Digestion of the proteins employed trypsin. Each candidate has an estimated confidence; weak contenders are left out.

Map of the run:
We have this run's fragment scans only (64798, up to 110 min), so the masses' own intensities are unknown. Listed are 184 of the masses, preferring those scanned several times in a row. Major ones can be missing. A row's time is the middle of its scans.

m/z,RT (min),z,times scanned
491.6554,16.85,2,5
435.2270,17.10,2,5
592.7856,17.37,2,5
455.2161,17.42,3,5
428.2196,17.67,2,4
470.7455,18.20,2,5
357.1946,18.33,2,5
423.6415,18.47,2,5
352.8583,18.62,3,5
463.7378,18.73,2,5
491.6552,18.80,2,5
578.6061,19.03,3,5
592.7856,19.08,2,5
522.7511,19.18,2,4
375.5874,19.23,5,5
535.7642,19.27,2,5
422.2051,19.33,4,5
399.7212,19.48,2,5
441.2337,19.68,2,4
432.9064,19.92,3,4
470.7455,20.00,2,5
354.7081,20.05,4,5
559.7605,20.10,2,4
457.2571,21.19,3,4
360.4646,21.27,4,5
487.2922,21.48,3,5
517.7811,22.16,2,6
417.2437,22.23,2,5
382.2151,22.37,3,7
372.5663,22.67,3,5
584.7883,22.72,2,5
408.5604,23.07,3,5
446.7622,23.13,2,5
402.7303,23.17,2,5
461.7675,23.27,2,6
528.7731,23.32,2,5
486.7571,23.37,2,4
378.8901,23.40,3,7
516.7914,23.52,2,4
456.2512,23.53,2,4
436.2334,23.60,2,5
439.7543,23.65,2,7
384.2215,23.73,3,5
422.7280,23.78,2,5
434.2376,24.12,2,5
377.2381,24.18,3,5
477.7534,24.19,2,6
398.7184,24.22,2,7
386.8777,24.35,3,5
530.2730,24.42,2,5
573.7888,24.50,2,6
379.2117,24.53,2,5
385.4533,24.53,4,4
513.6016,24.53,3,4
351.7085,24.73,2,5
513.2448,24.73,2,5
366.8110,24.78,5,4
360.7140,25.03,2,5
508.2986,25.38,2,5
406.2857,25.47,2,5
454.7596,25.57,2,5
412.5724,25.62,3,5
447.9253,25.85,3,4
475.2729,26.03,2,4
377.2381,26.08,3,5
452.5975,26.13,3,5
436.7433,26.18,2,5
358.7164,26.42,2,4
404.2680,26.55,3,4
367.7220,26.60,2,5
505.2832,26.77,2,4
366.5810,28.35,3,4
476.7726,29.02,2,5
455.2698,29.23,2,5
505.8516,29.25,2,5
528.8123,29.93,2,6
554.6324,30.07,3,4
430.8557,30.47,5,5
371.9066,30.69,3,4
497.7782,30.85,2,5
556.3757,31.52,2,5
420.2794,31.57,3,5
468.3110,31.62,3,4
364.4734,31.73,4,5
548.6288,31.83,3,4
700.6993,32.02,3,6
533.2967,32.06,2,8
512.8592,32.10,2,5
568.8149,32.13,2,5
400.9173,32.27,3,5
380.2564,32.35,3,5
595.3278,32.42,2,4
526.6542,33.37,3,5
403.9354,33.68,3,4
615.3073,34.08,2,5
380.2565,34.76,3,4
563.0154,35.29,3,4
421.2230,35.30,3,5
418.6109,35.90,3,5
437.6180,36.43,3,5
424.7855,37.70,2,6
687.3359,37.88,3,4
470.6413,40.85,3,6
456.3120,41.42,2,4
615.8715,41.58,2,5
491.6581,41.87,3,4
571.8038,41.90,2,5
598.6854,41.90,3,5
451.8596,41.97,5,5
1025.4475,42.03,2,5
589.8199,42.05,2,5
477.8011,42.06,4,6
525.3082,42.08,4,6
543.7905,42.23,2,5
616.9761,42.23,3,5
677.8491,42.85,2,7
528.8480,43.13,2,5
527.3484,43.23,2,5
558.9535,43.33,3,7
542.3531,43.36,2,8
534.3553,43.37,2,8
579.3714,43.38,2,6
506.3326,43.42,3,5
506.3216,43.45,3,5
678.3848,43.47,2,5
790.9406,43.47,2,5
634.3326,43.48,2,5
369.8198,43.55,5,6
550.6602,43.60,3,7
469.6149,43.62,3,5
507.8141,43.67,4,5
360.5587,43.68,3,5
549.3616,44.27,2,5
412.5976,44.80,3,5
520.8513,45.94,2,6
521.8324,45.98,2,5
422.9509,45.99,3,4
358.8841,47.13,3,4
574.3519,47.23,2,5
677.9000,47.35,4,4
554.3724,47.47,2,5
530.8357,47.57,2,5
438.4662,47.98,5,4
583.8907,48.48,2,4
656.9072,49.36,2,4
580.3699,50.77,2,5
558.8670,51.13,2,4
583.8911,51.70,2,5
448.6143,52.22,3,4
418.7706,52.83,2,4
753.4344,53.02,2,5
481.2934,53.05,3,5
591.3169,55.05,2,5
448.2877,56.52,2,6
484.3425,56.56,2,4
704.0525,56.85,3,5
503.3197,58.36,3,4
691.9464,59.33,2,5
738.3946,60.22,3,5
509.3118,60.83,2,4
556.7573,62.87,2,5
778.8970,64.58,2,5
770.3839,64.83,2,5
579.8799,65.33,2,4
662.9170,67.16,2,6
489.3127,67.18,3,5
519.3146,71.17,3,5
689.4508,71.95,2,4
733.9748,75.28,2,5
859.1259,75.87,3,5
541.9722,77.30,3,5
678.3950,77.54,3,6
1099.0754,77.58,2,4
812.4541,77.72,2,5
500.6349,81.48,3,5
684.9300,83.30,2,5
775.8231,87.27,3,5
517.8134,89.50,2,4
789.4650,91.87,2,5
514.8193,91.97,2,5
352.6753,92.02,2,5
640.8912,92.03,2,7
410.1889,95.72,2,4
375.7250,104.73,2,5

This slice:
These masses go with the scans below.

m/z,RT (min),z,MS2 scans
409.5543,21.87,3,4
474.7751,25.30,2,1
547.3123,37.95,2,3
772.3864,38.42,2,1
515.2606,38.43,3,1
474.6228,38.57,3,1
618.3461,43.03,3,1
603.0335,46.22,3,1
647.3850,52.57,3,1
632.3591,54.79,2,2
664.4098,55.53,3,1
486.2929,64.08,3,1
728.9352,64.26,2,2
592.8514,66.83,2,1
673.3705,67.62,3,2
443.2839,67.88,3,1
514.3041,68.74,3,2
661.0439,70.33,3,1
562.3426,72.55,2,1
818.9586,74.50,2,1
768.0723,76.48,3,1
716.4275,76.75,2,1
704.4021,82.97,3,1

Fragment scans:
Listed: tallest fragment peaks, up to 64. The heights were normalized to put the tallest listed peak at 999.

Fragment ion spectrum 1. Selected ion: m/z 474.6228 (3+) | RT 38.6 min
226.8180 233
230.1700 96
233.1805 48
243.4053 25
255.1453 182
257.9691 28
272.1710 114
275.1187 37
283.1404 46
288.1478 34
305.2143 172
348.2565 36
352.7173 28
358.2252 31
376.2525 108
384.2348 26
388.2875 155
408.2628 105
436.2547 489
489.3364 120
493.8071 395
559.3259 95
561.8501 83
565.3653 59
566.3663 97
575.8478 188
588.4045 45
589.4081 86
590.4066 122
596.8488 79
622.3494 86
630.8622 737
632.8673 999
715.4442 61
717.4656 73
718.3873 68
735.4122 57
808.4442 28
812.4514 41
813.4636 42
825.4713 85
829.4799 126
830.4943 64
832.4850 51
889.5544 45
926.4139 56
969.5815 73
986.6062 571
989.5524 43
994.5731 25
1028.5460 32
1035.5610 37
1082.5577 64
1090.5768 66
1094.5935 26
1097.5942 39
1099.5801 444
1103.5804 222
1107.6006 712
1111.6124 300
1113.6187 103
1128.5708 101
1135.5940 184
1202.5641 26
Candidates, best first: {"(+304.21)-MPANK(+304.21)PR": "95%"}
Interpreted peaks: 255.1453 y2-NH3, 272.1710 y2, 283.1404 int PAN, 305.2143 tag ion, 408.2628 a1, 436.2547 b1, 493.8071 y6 2+, 575.8478 b5 2+, 715.4442 int PANK(+304.21), 718.3873 b4, 889.5544 y5, 969.5815 y6-NH3, 986.6062 y6

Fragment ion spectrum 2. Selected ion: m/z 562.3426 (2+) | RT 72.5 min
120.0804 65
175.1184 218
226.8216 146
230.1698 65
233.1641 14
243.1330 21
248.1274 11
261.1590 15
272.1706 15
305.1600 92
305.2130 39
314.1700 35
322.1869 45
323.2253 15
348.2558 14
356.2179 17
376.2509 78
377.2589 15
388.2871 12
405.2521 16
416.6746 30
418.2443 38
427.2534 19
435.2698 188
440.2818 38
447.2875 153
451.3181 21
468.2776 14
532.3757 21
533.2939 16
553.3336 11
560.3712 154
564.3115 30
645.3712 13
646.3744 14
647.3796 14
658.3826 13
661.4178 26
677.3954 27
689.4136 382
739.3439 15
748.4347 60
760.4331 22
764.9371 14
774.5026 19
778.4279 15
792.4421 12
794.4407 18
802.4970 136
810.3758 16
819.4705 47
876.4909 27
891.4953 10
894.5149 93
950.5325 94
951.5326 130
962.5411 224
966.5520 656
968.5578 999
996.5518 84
Candidates, best first: {"(+304.21)-AAIELFR": "95%"}
Interpreted peaks: 120.0804 imm(F), 175.1184 y1, 305.1600 y2-NH3, 305.2130 tag ion, 314.1700 int AIE, 322.1869 y2, 348.2558 a1, 356.2179 int IEL, 376.2509 b1, 418.2443 y3-NH3, 427.2534 int AIEL, 435.2698 y3, 447.2875 b2, 532.3757 a3, 553.3336 precursor-H2O 2+, 560.3712 b3, 564.3115 y4, 661.4178 a4, 677.3954 y5, 689.4136 b4, 748.4347 y6, 774.5026 a5, 802.4970 b5

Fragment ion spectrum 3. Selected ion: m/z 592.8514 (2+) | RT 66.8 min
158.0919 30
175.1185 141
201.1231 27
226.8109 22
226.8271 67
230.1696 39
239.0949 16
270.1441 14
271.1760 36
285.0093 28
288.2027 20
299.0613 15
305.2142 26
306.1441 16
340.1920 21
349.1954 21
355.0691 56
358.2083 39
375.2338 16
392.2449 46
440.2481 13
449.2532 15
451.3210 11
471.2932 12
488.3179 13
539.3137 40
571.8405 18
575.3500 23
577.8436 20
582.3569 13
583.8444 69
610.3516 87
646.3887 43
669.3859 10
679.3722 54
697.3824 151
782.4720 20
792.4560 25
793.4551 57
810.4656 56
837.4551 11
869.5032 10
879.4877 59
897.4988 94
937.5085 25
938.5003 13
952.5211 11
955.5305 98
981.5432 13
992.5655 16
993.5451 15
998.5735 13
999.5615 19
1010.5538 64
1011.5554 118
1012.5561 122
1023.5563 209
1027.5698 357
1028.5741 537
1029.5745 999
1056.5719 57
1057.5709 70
Candidates, best first: {"(+304.21)-SFASLSLR": "99%"}
Interpreted peaks: 158.0919 y1-NH3, 175.1185 y1, 271.1760 y2-NH3, 288.2027 y2, 305.2142 tag ion, 306.1441 int FAS, 358.2083 y3-NH3, 375.2338 y3, 392.2449 b1, 471.2932 y4-NH3, 488.3179 y4, 539.3137 b2, 575.3500 y5, 582.3569 a3, 583.8444 precursor-H2O 2+, 610.3516 b3, 646.3887 y6, 669.3859 a4, 679.3722 b4-H2O, 697.3824 b4, 782.4720 a5, 792.4560 b5-H2O, 793.4551 y7, 810.4656 b5, 869.5032 a6, 879.4877 b6-H2O, 897.4988 b6, 992.5655 b7-H2O

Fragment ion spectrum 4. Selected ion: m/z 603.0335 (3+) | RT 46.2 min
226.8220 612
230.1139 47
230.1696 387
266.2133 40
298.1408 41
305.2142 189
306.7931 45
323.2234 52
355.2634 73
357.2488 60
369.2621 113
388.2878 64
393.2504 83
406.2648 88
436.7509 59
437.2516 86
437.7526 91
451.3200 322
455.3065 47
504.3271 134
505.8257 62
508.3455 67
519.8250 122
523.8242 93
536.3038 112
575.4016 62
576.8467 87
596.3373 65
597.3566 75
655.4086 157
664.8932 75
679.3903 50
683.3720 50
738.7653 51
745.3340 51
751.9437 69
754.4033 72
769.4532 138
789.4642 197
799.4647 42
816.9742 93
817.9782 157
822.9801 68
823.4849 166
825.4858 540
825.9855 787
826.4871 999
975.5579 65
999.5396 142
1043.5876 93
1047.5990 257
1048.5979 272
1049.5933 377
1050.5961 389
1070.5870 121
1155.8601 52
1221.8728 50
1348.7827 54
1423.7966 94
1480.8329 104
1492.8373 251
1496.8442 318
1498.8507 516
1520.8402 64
Candidates, best first: {"(+304.21)-K(+304.21)ATENGFK(+304.21)": "90%"}
Interpreted peaks: 305.2142 tag ion, 369.2621 b1 2+, 451.3200 y1, 455.3065 b3 2+, 519.8250 b4 2+, 576.8467 b5 2+, 597.3566 precursor-NH3 3+, 655.4086 y3, 769.4532 y4, 999.5396 y6, 1070.5870 y7

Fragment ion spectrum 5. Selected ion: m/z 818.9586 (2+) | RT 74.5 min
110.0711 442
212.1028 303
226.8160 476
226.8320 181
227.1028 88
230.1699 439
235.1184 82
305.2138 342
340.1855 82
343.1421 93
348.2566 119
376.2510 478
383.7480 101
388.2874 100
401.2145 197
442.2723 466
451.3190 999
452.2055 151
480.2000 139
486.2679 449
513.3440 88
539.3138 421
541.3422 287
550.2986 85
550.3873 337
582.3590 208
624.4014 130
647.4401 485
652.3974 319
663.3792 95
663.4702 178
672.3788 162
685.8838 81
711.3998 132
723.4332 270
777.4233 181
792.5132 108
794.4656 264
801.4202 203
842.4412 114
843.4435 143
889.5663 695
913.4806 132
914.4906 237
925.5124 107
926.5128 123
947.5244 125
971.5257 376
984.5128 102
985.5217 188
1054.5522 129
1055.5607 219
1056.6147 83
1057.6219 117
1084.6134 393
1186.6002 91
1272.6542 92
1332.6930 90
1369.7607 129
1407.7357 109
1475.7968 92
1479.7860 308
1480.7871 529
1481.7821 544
Candidates, best first: {"(+304.21)-AYIAAMEMK(+304.21) with an M+1 precursor": "99%"}
Interpreted peaks: 305.2138 tag ion, 348.2566 a1, 376.2510 b1, 451.3190 y1, 539.3138 b2, 582.3590 y2, 624.4014 a3, 652.3974 b3, 711.3998 y3, 723.4332 b4, 794.4656 b5, 842.4412 y4, 843.4435 y4 isotope, 913.4806 y5, 914.4906 y5 isotope, 925.5124 b6, 926.5128 b6 isotope, 984.5128 y6, 985.5217 y6 isotope, 1054.5522 b7, 1055.5607 b7 isotope

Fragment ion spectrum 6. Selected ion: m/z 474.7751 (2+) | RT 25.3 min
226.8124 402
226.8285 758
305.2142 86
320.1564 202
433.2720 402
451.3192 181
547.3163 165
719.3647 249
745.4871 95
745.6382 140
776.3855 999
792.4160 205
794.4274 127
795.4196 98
Candidates, best first: unassigned

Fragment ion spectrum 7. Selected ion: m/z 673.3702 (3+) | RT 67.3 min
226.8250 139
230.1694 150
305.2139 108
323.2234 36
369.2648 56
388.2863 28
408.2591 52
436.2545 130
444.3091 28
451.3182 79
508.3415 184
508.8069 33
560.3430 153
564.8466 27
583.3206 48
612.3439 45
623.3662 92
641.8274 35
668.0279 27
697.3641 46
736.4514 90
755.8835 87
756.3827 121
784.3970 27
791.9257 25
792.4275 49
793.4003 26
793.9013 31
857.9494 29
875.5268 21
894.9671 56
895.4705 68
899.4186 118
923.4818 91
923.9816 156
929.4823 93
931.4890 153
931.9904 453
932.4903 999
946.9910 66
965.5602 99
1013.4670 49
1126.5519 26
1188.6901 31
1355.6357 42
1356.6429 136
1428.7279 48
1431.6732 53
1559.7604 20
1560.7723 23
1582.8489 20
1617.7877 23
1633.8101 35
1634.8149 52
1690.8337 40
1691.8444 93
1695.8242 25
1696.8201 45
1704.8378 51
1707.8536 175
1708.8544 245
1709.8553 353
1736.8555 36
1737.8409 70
Candidates, best first: {"(+304.21)-MFNSDNLRLDGK(+304.21)": "99%"}
Interpreted peaks: 305.2139 tag ion, 408.2591 a1, 436.2545 b1, 451.3182 y1, 508.3415 y2, 560.3430 y7 2+, 583.3206 b2, 623.3662 y3, 641.8274 b8 2+, 697.3641 b3, 736.4514 y4, 755.8835 b10 2+, 756.3827 b10 2+ isotope, 784.3970 b4, 791.9257 y11 2+, 875.5268 y5-NH3, 899.4186 b5, 1013.4670 b6, 1126.5519 b7, 1582.8489 y11

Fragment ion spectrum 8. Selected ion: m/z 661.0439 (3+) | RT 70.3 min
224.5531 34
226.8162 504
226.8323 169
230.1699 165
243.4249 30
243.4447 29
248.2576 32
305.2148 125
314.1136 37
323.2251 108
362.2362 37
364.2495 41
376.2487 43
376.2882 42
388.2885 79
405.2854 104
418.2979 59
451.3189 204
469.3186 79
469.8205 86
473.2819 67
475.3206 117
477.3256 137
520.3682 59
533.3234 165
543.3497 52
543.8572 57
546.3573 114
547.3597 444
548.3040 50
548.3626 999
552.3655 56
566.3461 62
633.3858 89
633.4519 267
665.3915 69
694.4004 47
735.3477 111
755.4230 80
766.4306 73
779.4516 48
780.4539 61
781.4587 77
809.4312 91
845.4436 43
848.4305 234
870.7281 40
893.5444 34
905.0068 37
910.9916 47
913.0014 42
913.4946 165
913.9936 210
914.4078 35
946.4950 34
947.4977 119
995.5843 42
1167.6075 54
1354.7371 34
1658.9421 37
Candidates, best first: unknown
Part of the spectrum fits: (+304.21)-EEDGIVLIDQDK(+304.21)/3 at m/z 661.37, with 451.3189 y1, 566.3461 y2, 694.4004 y3, 735.3477 b4, 809.4312 y4, 848.4305 b5, 947.4977 b6

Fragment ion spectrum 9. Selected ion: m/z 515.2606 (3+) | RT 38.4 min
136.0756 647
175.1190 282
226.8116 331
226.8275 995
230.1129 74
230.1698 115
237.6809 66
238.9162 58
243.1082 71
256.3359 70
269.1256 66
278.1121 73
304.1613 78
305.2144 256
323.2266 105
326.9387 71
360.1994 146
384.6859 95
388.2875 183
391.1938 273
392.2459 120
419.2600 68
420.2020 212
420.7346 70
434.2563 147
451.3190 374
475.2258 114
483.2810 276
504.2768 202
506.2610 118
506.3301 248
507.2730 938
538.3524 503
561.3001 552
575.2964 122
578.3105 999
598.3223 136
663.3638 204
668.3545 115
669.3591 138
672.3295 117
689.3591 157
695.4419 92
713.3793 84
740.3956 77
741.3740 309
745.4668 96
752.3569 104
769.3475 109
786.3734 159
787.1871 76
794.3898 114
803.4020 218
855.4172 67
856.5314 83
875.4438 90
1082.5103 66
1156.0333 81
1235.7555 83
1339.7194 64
Candidates, best first: {"(+304.21)-SDAYNQGLSER": "99%"}
Interpreted peaks: 136.0756 imm(Y), 175.1190 y1, 243.1082 int NQ, 278.1121 int YN, 304.1613 y2, 305.2144 tag ion, 391.1938 y3, 392.2459 b1, 475.2258 y8-NH3 2+, 504.2768 y4, 507.2730 b2, 561.3001 y5, 578.3105 b3, 672.3295 y6-NH3, 689.3591 y6, 713.3793 a4, 741.3740 b4, 786.3734 y7-NH3, 803.4020 y7, 855.4172 b5

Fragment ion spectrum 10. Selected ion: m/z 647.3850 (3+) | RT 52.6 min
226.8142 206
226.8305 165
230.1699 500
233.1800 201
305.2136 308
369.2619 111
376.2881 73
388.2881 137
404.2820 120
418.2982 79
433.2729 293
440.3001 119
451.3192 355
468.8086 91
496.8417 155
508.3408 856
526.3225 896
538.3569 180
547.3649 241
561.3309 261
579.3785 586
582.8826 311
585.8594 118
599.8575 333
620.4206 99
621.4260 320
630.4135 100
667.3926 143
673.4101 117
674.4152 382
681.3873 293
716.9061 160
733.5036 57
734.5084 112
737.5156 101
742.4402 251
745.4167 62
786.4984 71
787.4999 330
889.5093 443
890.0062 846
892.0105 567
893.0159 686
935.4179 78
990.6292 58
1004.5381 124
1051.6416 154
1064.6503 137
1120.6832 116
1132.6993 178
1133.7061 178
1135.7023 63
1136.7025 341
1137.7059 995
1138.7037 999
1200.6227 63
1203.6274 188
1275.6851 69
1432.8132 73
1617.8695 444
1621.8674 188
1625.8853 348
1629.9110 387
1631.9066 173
Candidates, best first: {"(+304.21)-K(+304.21)AQDFYAGK(+304.21)": "99%"}
Interpreted peaks: 305.2136 tag ion, 369.2619 b1 2+, 451.3192 y1, 468.8086 b3 2+, 508.3408 y2, 526.3225 b4 2+, 579.3785 y3, 599.8575 b5 2+, 681.3873 b6 2+, 716.9061 b7 2+, 737.5156 b1, 742.4402 y4, 745.4167 b8 2+, 889.5093 y5, 1004.5381 y6, 1051.6416 b4, 1203.6274 y8, 1432.8132 b7

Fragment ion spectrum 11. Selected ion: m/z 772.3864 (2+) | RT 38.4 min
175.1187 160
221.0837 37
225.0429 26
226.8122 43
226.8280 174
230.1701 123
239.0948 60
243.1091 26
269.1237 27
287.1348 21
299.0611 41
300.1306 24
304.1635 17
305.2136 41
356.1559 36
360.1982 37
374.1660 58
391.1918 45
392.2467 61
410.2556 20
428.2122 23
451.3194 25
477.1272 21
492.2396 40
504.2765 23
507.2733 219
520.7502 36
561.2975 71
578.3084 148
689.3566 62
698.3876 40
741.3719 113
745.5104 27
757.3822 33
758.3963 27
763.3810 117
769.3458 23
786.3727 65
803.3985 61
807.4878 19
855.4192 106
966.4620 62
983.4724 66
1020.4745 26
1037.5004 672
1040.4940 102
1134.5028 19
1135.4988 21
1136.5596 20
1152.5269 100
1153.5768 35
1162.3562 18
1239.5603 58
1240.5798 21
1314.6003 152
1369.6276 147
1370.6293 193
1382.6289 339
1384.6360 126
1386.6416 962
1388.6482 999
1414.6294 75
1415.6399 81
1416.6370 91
The same neutral mass as scan 9, in a different charge state and at about the same time. Recurring here: scan 9's b5, y1, y2, y3, y4, y5, y6 and y7.
Candidates, best first: {"(+304.21)-SDAYNQGLSER": "99%"}
Interpreted peaks: 175.1187 y1, 287.1348 y2-NH3, 300.1306 int NQG, 304.1635 y2, 305.2136 tag ion, 374.1660 y3-NH3, 391.1918 y3, 392.2467 b1, 504.2765 y4, 507.2733 b2, 561.2975 y5, 578.3084 b3, 689.3566 y6, 741.3719 b4, 763.3810 precursor-H2O 2+, 786.3727 y7-NH3, 803.3985 y7, 855.4192 b5, 966.4620 y8, 983.4724 b6, 1020.4745 y9-NH3, 1037.5004 y9, 1040.4940 b7, 1135.4988 y10-NH3, 1136.5596 b8-NH3, 1152.5269 y10, 1153.5768 b8

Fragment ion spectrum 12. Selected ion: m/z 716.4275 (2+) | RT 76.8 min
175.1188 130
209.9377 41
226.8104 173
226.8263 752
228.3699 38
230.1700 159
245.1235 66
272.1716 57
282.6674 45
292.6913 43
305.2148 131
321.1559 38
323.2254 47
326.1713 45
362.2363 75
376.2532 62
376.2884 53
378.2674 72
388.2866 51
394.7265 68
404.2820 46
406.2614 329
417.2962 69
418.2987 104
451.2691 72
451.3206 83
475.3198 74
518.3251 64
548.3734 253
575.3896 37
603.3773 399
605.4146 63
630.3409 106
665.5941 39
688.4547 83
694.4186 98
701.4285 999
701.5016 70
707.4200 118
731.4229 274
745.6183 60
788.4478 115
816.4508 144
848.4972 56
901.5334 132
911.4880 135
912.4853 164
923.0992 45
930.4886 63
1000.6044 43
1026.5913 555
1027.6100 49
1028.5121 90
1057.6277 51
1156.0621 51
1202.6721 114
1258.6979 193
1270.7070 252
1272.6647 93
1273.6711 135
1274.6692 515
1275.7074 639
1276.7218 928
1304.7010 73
Candidates, best first: {"(+304.21)-TPLN(+0.98)GIVGLSR": "99%"}
Interpreted peaks: 175.1188 y1, 245.1235 y2-NH3, 305.2148 tag ion, 326.1713 int PLN(+0.98), 378.2674 a1, 406.2614 b1, 475.3198 a2, 701.4285 y7, 707.4200 precursor-H2O 2+, 731.4229 b4, 788.4478 b5, 816.4508 y8, 901.5334 b6, 1000.6044 b7, 1026.5913 y10, 1057.6277 b8

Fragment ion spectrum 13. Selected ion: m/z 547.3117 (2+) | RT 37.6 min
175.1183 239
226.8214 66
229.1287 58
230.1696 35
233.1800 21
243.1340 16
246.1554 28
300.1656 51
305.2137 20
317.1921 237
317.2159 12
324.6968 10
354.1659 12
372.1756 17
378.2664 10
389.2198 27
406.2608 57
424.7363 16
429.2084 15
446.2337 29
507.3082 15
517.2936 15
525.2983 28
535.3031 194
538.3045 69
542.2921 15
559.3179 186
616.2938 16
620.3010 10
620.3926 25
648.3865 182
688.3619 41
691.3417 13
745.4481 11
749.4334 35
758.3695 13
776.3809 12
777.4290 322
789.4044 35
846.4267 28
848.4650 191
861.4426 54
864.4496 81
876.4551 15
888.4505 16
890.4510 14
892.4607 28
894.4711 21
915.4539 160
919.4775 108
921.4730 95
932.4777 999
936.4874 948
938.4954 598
Candidates, best first: {"(+304.21)-TELEAAR": "99%"}
Interpreted peaks: 175.1183 y1, 229.1287 y2-NH3, 246.1554 y2, 300.1656 y3-NH3, 305.2137 tag ion, 317.1921 y3, 354.1659 int ELE-H2O, 372.1756 int ELE, 378.2664 a1, 406.2608 b1, 429.2084 y4-NH3, 446.2337 y4, 507.3082 a2, 517.2936 b2-H2O, 535.3031 b2, 538.3045 precursor-H2O 2+, 542.2921 y5-NH3, 559.3179 y5, 620.3926 a3, 648.3865 b3, 688.3619 y6, 749.4334 a4, 777.4290 b4, 848.4650 b5

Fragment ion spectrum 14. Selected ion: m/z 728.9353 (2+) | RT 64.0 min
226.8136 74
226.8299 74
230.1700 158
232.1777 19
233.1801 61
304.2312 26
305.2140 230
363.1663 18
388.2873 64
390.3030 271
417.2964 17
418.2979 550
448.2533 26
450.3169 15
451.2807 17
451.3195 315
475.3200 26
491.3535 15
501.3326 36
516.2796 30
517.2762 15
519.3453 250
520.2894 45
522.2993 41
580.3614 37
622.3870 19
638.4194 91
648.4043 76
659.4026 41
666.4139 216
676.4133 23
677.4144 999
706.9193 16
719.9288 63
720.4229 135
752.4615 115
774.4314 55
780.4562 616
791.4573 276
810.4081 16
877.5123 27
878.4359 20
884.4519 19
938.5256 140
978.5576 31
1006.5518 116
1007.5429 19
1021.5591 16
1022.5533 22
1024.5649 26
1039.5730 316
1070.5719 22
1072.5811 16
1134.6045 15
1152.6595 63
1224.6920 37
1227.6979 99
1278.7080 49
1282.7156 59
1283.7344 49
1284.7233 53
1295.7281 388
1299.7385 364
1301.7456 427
Candidates, best first: {"(+304.21)-ITFNPEK(+304.21)": "99%"}
Interpreted peaks: 305.2140 tag ion, 363.1663 int TFN, 390.3030 a1, 418.2979 b1, 451.3195 y1, 491.3535 a2, 501.3326 b2-H2O, 519.3453 b2, 520.2894 y6 2+, 580.3614 y2, 638.4194 a3, 648.4043 b3-H2O, 659.4026 y3-H2O, 666.4139 b3, 677.4144 y3, 719.9288 precursor-H2O 2+, 720.4229 precursor-NH3 2+, 752.4615 a4, 774.4314 y4-NH3, 780.4562 b4, 791.4573 y4, 877.5123 b5, 938.5256 y5, 978.5576 a6, 1006.5518 b6, 1021.5591 y6-H2O, 1022.5533 y6-NH3, 1039.5730 y6

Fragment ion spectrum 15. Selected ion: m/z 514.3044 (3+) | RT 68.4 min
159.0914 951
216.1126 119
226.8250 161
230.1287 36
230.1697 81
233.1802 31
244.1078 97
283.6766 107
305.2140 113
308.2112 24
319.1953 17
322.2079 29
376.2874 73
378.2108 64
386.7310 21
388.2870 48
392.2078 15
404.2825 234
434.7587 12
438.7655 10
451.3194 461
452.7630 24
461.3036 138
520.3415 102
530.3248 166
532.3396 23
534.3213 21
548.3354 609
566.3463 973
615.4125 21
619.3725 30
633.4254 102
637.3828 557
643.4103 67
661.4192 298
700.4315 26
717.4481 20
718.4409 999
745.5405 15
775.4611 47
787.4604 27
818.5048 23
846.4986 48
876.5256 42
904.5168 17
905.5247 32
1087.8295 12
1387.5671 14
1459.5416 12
Candidates, best first: none found

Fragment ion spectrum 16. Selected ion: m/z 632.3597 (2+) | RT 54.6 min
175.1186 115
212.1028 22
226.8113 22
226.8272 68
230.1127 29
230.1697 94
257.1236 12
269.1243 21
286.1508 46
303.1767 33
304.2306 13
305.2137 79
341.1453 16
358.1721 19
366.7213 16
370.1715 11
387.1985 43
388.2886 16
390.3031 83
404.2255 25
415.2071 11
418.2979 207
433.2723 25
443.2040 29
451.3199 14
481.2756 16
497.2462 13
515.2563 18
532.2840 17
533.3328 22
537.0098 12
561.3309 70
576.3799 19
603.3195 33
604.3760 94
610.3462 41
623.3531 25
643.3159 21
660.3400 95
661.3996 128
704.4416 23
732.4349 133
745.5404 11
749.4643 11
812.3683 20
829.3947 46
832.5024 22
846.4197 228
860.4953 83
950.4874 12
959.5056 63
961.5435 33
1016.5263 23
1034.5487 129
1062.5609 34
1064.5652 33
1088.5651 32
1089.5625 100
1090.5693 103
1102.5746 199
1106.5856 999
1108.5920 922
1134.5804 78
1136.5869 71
Candidates, best first: {"(+304.21)-LWGAQTQR": "99%"}
Interpreted peaks: 175.1186 y1, 257.1236 int GAQ, 286.1508 y2-NH3, 303.1767 y2, 305.2137 tag ion, 358.1721 int QTQ, 387.1985 y3-NH3, 390.3031 a1, 404.2255 y3, 418.2979 b1, 443.2040 int WGAQ, 515.2563 y4-NH3, 532.2840 y4, 576.3799 a2, 603.3195 y5, 604.3760 b2, 623.3531 precursor-H2O 2+, 643.3159 y6-NH3, 660.3400 y6, 661.3996 b3, 704.4416 a4, 732.4349 b4, 829.3947 y7-NH3, 832.5024 a5, 846.4197 y7, 860.4953 b5, 961.5435 b6

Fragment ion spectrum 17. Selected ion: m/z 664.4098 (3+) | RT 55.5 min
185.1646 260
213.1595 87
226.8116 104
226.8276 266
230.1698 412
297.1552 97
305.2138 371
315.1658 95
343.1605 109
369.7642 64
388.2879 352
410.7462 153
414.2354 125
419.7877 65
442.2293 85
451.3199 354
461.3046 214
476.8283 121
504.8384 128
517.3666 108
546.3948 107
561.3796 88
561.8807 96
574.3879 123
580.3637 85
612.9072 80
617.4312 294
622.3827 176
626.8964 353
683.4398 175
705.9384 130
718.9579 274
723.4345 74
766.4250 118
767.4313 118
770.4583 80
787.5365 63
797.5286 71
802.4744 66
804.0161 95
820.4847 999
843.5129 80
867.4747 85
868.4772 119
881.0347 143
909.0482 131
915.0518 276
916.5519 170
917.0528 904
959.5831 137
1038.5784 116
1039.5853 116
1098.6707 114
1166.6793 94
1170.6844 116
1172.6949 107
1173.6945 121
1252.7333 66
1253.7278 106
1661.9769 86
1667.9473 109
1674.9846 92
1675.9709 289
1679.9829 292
Candidates, best first: {"IVGDGIAIK(+304.21)PTGNK(+304.21)": "99%"}
Interpreted peaks: 185.1646 a2, 213.1595 b2, 305.2138 tag ion, 343.1605 int GDGI, 410.7462 y5 2+, 414.2354 a5, 442.2293 b5, 451.3199 y1, 617.4312 int AIK(+304.21), 622.3827 y3, 626.8964 y6 2+, 683.4398 y7 2+, 718.9579 y8 2+, 723.4345 y4, 802.4744 y5-H2O, 804.0161 y10 2+, 820.4847 y5, 881.0347 y12-H2O 2+

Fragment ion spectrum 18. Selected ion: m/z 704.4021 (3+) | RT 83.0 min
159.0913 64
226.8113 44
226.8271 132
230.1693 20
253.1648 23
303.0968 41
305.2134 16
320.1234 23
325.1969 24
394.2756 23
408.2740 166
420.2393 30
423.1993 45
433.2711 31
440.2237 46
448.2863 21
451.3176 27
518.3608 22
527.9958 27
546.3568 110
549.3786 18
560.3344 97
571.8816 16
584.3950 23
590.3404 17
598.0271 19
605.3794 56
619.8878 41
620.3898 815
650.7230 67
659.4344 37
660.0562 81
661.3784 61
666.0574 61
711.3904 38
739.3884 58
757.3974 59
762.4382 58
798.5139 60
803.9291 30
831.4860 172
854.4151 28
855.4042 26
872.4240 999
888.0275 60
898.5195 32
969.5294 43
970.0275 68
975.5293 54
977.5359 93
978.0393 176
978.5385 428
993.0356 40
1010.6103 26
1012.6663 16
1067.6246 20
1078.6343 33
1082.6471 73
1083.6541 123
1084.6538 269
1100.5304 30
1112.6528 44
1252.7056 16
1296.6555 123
Candidates, best first: {"(+304.21)-AGIIRPVLDPARDLWD": "90%"}
Interpreted peaks: 159.0913 imm(W), 305.2134 tag ion, 320.1234 y2, 325.1969 int PAR, 408.2740 b5 2+, 433.2711 b2, 440.2237 int DPAR, 448.2863 b6-NH3 2+, 518.3608 a3, 546.3568 b3, 620.3898 b9 2+, 659.4344 b4, 739.3884 int PARDLW, 798.5139 b5-NH3, 831.4860 b13-NH3 2+, 854.4151 y7-H2O, 855.4042 y7-NH3, 872.4240 y7, 888.0275 b14-NH3 2+, 1100.5304 y9, 1296.6555 y11

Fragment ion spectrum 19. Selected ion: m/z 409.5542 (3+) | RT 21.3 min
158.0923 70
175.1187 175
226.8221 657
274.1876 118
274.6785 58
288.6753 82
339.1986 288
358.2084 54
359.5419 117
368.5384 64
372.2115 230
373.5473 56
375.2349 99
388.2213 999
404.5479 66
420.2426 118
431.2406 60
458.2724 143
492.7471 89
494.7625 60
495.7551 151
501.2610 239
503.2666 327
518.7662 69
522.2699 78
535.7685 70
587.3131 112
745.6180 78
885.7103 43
Candidates, best first: {"(+304.21)-DREM(+15.99)TVR": "99%"}
Interpreted peaks: 158.0923 y1-NH3, 175.1187 y1, 274.1876 y2, 288.6753 b2 2+, 358.2084 y3-NH3, 375.2349 y3, 388.2213 precursor-CH4SO 3+, 420.2426 b1, 458.2724 y4-CH4SO, 522.2699 y4, 587.3131 y5-CH4SO

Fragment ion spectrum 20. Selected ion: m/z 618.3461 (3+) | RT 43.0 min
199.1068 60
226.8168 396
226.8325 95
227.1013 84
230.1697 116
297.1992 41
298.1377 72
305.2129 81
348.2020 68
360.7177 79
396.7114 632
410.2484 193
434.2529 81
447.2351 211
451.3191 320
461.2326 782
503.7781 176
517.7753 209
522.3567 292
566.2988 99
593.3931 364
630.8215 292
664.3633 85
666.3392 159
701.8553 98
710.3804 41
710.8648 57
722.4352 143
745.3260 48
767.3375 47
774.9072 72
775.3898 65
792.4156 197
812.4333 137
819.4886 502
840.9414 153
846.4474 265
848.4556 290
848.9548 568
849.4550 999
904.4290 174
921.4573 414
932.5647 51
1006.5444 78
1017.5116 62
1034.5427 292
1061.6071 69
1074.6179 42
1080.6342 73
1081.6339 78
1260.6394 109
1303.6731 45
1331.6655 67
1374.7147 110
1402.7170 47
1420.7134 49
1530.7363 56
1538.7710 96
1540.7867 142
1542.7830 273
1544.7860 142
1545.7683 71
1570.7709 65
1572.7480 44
Candidates, best first: {"(+304.21)-ERSDEIPEAAK(+304.21)": "99%"}
Interpreted peaks: 199.1068 int PE-CO, 227.1013 int PE, 297.1992 y3 2+, 298.1377 int PEA, 305.2129 tag ion, 396.7114 b4 2+, 410.2484 y5 2+, 434.2529 b1, 451.3191 y1, 461.2326 b5 2+, 517.7753 b6 2+, 522.3567 y2, 566.2988 b7 2+, 593.3931 y3, 630.8215 b8 2+, 666.3392 b9 2+, 701.8553 b10 2+, 722.4352 y4, 775.3898 b4-NH3, 792.4156 b4, 819.4886 y5, 904.4290 b5-NH3, 921.4573 b5, 932.5647 y6, 1006.5444 a6, 1017.5116 b6-NH3, 1034.5427 b6, 1061.6071 y7, 1260.6394 b8, 1303.6731 a9, 1331.6655 b9, 1374.7147 a10, 1402.7170 b10

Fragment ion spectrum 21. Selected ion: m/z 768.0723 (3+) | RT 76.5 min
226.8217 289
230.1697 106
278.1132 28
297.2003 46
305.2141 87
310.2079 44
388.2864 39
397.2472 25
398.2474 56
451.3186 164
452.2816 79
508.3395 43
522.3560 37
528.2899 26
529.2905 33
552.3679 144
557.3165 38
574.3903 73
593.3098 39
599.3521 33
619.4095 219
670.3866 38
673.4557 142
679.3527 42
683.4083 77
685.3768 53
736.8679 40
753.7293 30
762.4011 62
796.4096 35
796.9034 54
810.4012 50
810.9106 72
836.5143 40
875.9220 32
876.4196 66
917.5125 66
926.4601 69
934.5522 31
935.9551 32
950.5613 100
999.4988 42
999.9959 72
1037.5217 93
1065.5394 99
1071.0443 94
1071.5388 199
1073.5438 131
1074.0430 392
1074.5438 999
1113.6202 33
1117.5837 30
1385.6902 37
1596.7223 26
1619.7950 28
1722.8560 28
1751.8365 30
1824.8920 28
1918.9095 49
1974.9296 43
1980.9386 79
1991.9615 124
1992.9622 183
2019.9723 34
Candidates, best first: {"(+304.21)-FFATREEAESFMTK(+304.21)": "99%"}
Interpreted peaks: 305.2141 tag ion, 451.3186 y1, 452.2816 b1, 552.3679 y2, 593.3098 b7 2+, 599.3521 b2, 670.3866 b3, 683.4083 y3, 736.8679 b10 2+, 762.4011 precursor-NH3 3+, 810.4012 b11 2+, 875.9220 b12 2+, 876.4196 b12 2+ isotope, 917.5125 y5, 1117.5837 y7, 1385.6902 b9, 1619.7950 b11
Another precursor seems to contribute: (+304.21)-VGIVYNYANASDLPAK(+304.21)/3 at m/z 768.43, with 522.3560 y2, 574.3903 b3, 619.4095 y3, 673.4557 b4, 836.5143 b5, 934.5522 y6, 950.5613 b6, 1113.6202 b7

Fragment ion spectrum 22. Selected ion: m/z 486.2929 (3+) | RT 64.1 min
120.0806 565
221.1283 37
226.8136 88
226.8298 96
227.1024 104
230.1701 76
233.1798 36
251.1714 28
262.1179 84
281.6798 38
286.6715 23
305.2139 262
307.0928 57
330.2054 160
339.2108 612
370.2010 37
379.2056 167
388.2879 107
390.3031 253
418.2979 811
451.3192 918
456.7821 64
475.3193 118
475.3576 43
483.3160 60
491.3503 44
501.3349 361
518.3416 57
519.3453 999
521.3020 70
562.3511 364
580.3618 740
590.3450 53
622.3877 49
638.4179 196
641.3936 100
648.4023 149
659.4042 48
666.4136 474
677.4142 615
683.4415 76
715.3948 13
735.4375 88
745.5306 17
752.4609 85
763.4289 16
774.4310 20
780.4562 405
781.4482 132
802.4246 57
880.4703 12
Same neutral mass as scan 14, in a different charge state and at about the same time. The peaks in common include that scan's b1, b2, b3, b4, y1, y2 and y3.
Candidates, best first: {"(+304.21)-ITFNPEK(+304.21)": "98%"}
Interpreted peaks: 120.0806 imm(F), 227.1024 int PE, 262.1179 int FN, 281.6798 y2-H2O 2+, 305.2139 tag ion, 330.2054 y3-H2O 2+, 339.2108 y3 2+, 390.3031 a1, 418.2979 b1, 451.3192 y1, 491.3503 a2, 501.3349 b2-H2O, 519.3453 b2, 562.3511 y2-H2O, 580.3618 y2, 638.4179 a3, 648.4023 b3-H2O, 659.4042 y3-H2O, 666.4136 b3, 677.4142 y3, 752.4609 a4, 763.4289 b4-NH3, 774.4310 y4-NH3, 780.4562 b4

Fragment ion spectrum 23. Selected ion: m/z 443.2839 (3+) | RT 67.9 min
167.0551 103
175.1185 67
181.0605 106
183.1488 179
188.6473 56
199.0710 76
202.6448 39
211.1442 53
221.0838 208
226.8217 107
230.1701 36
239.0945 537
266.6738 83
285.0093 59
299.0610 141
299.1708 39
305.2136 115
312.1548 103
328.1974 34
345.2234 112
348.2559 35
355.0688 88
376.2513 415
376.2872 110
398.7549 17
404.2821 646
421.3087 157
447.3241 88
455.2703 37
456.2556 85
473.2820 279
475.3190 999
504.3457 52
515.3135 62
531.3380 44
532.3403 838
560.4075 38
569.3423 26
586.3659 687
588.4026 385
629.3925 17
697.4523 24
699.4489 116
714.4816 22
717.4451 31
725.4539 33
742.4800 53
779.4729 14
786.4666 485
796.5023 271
Candidates, best first: {"(+304.21)-VQPIIQGLR": "99%"}
Interpreted peaks: 175.1185 y1, 183.1488 int PI-CO, 211.1442 int PI, 299.1708 int IQG, 305.2136 tag ion, 328.1974 y3-NH3, 345.2234 y3, 376.2872 a1, 398.7549 y7 2+, 404.2821 b1, 455.2703 y4-H2O, 456.2556 y4-NH3, 473.2820 y4, 504.3457 a2, 515.3135 b2-NH3, 532.3403 b2, 569.3423 y5-NH3, 586.3659 y5, 629.3925 b3, 699.4489 y6, 714.4816 a4, 725.4539 b4-NH3, 742.4800 b4, 779.4729 y7-NH3, 796.5023 y7

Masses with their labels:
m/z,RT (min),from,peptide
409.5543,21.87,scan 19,(+304.21)-DREM(+15.99)TVR
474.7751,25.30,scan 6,not assigned
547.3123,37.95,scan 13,(+304.21)-TELEAAR
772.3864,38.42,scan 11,(+304.21)-SDAYNQGLSER
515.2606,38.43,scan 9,(+304.21)-SDAYNQGLSER
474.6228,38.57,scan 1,(+304.21)-MPANK(+304.21)PR
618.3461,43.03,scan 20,(+304.21)-ERSDEIPEAAK(+304.21)
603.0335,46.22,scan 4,(+304.21)-K(+304.21)ATENGFK(+304.21)
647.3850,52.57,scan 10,(+304.21)-K(+304.21)AQDFYAGK(+304.21)
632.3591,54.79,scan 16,(+304.21)-LWGAQTQR
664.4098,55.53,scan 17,IVGDGIAIK(+304.21)PTGNK(+304.21)
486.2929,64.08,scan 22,(+304.21)-ITFNPEK(+304.21)
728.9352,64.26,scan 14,(+304.21)-ITFNPEK(+304.21)
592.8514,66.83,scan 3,(+304.21)-SFASLSLR
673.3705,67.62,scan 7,(+304.21)-MFNSDNLRLDGK(+304.21)
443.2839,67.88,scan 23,(+304.21)-VQPIIQGLR
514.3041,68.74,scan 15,not assigned
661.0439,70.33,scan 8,not assigned
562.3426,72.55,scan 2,(+304.21)-AAIELFR
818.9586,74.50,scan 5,(+304.21)-AYIAAMEMK(+304.21) with an M+1 precursor
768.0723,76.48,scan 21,(+304.21)-FFATREEAESFMTK(+304.21)
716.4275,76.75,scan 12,(+304.21)-TPLN(+0.98)GIVGLSR
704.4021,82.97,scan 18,(+304.21)-AGIIRPVLDPARDLWD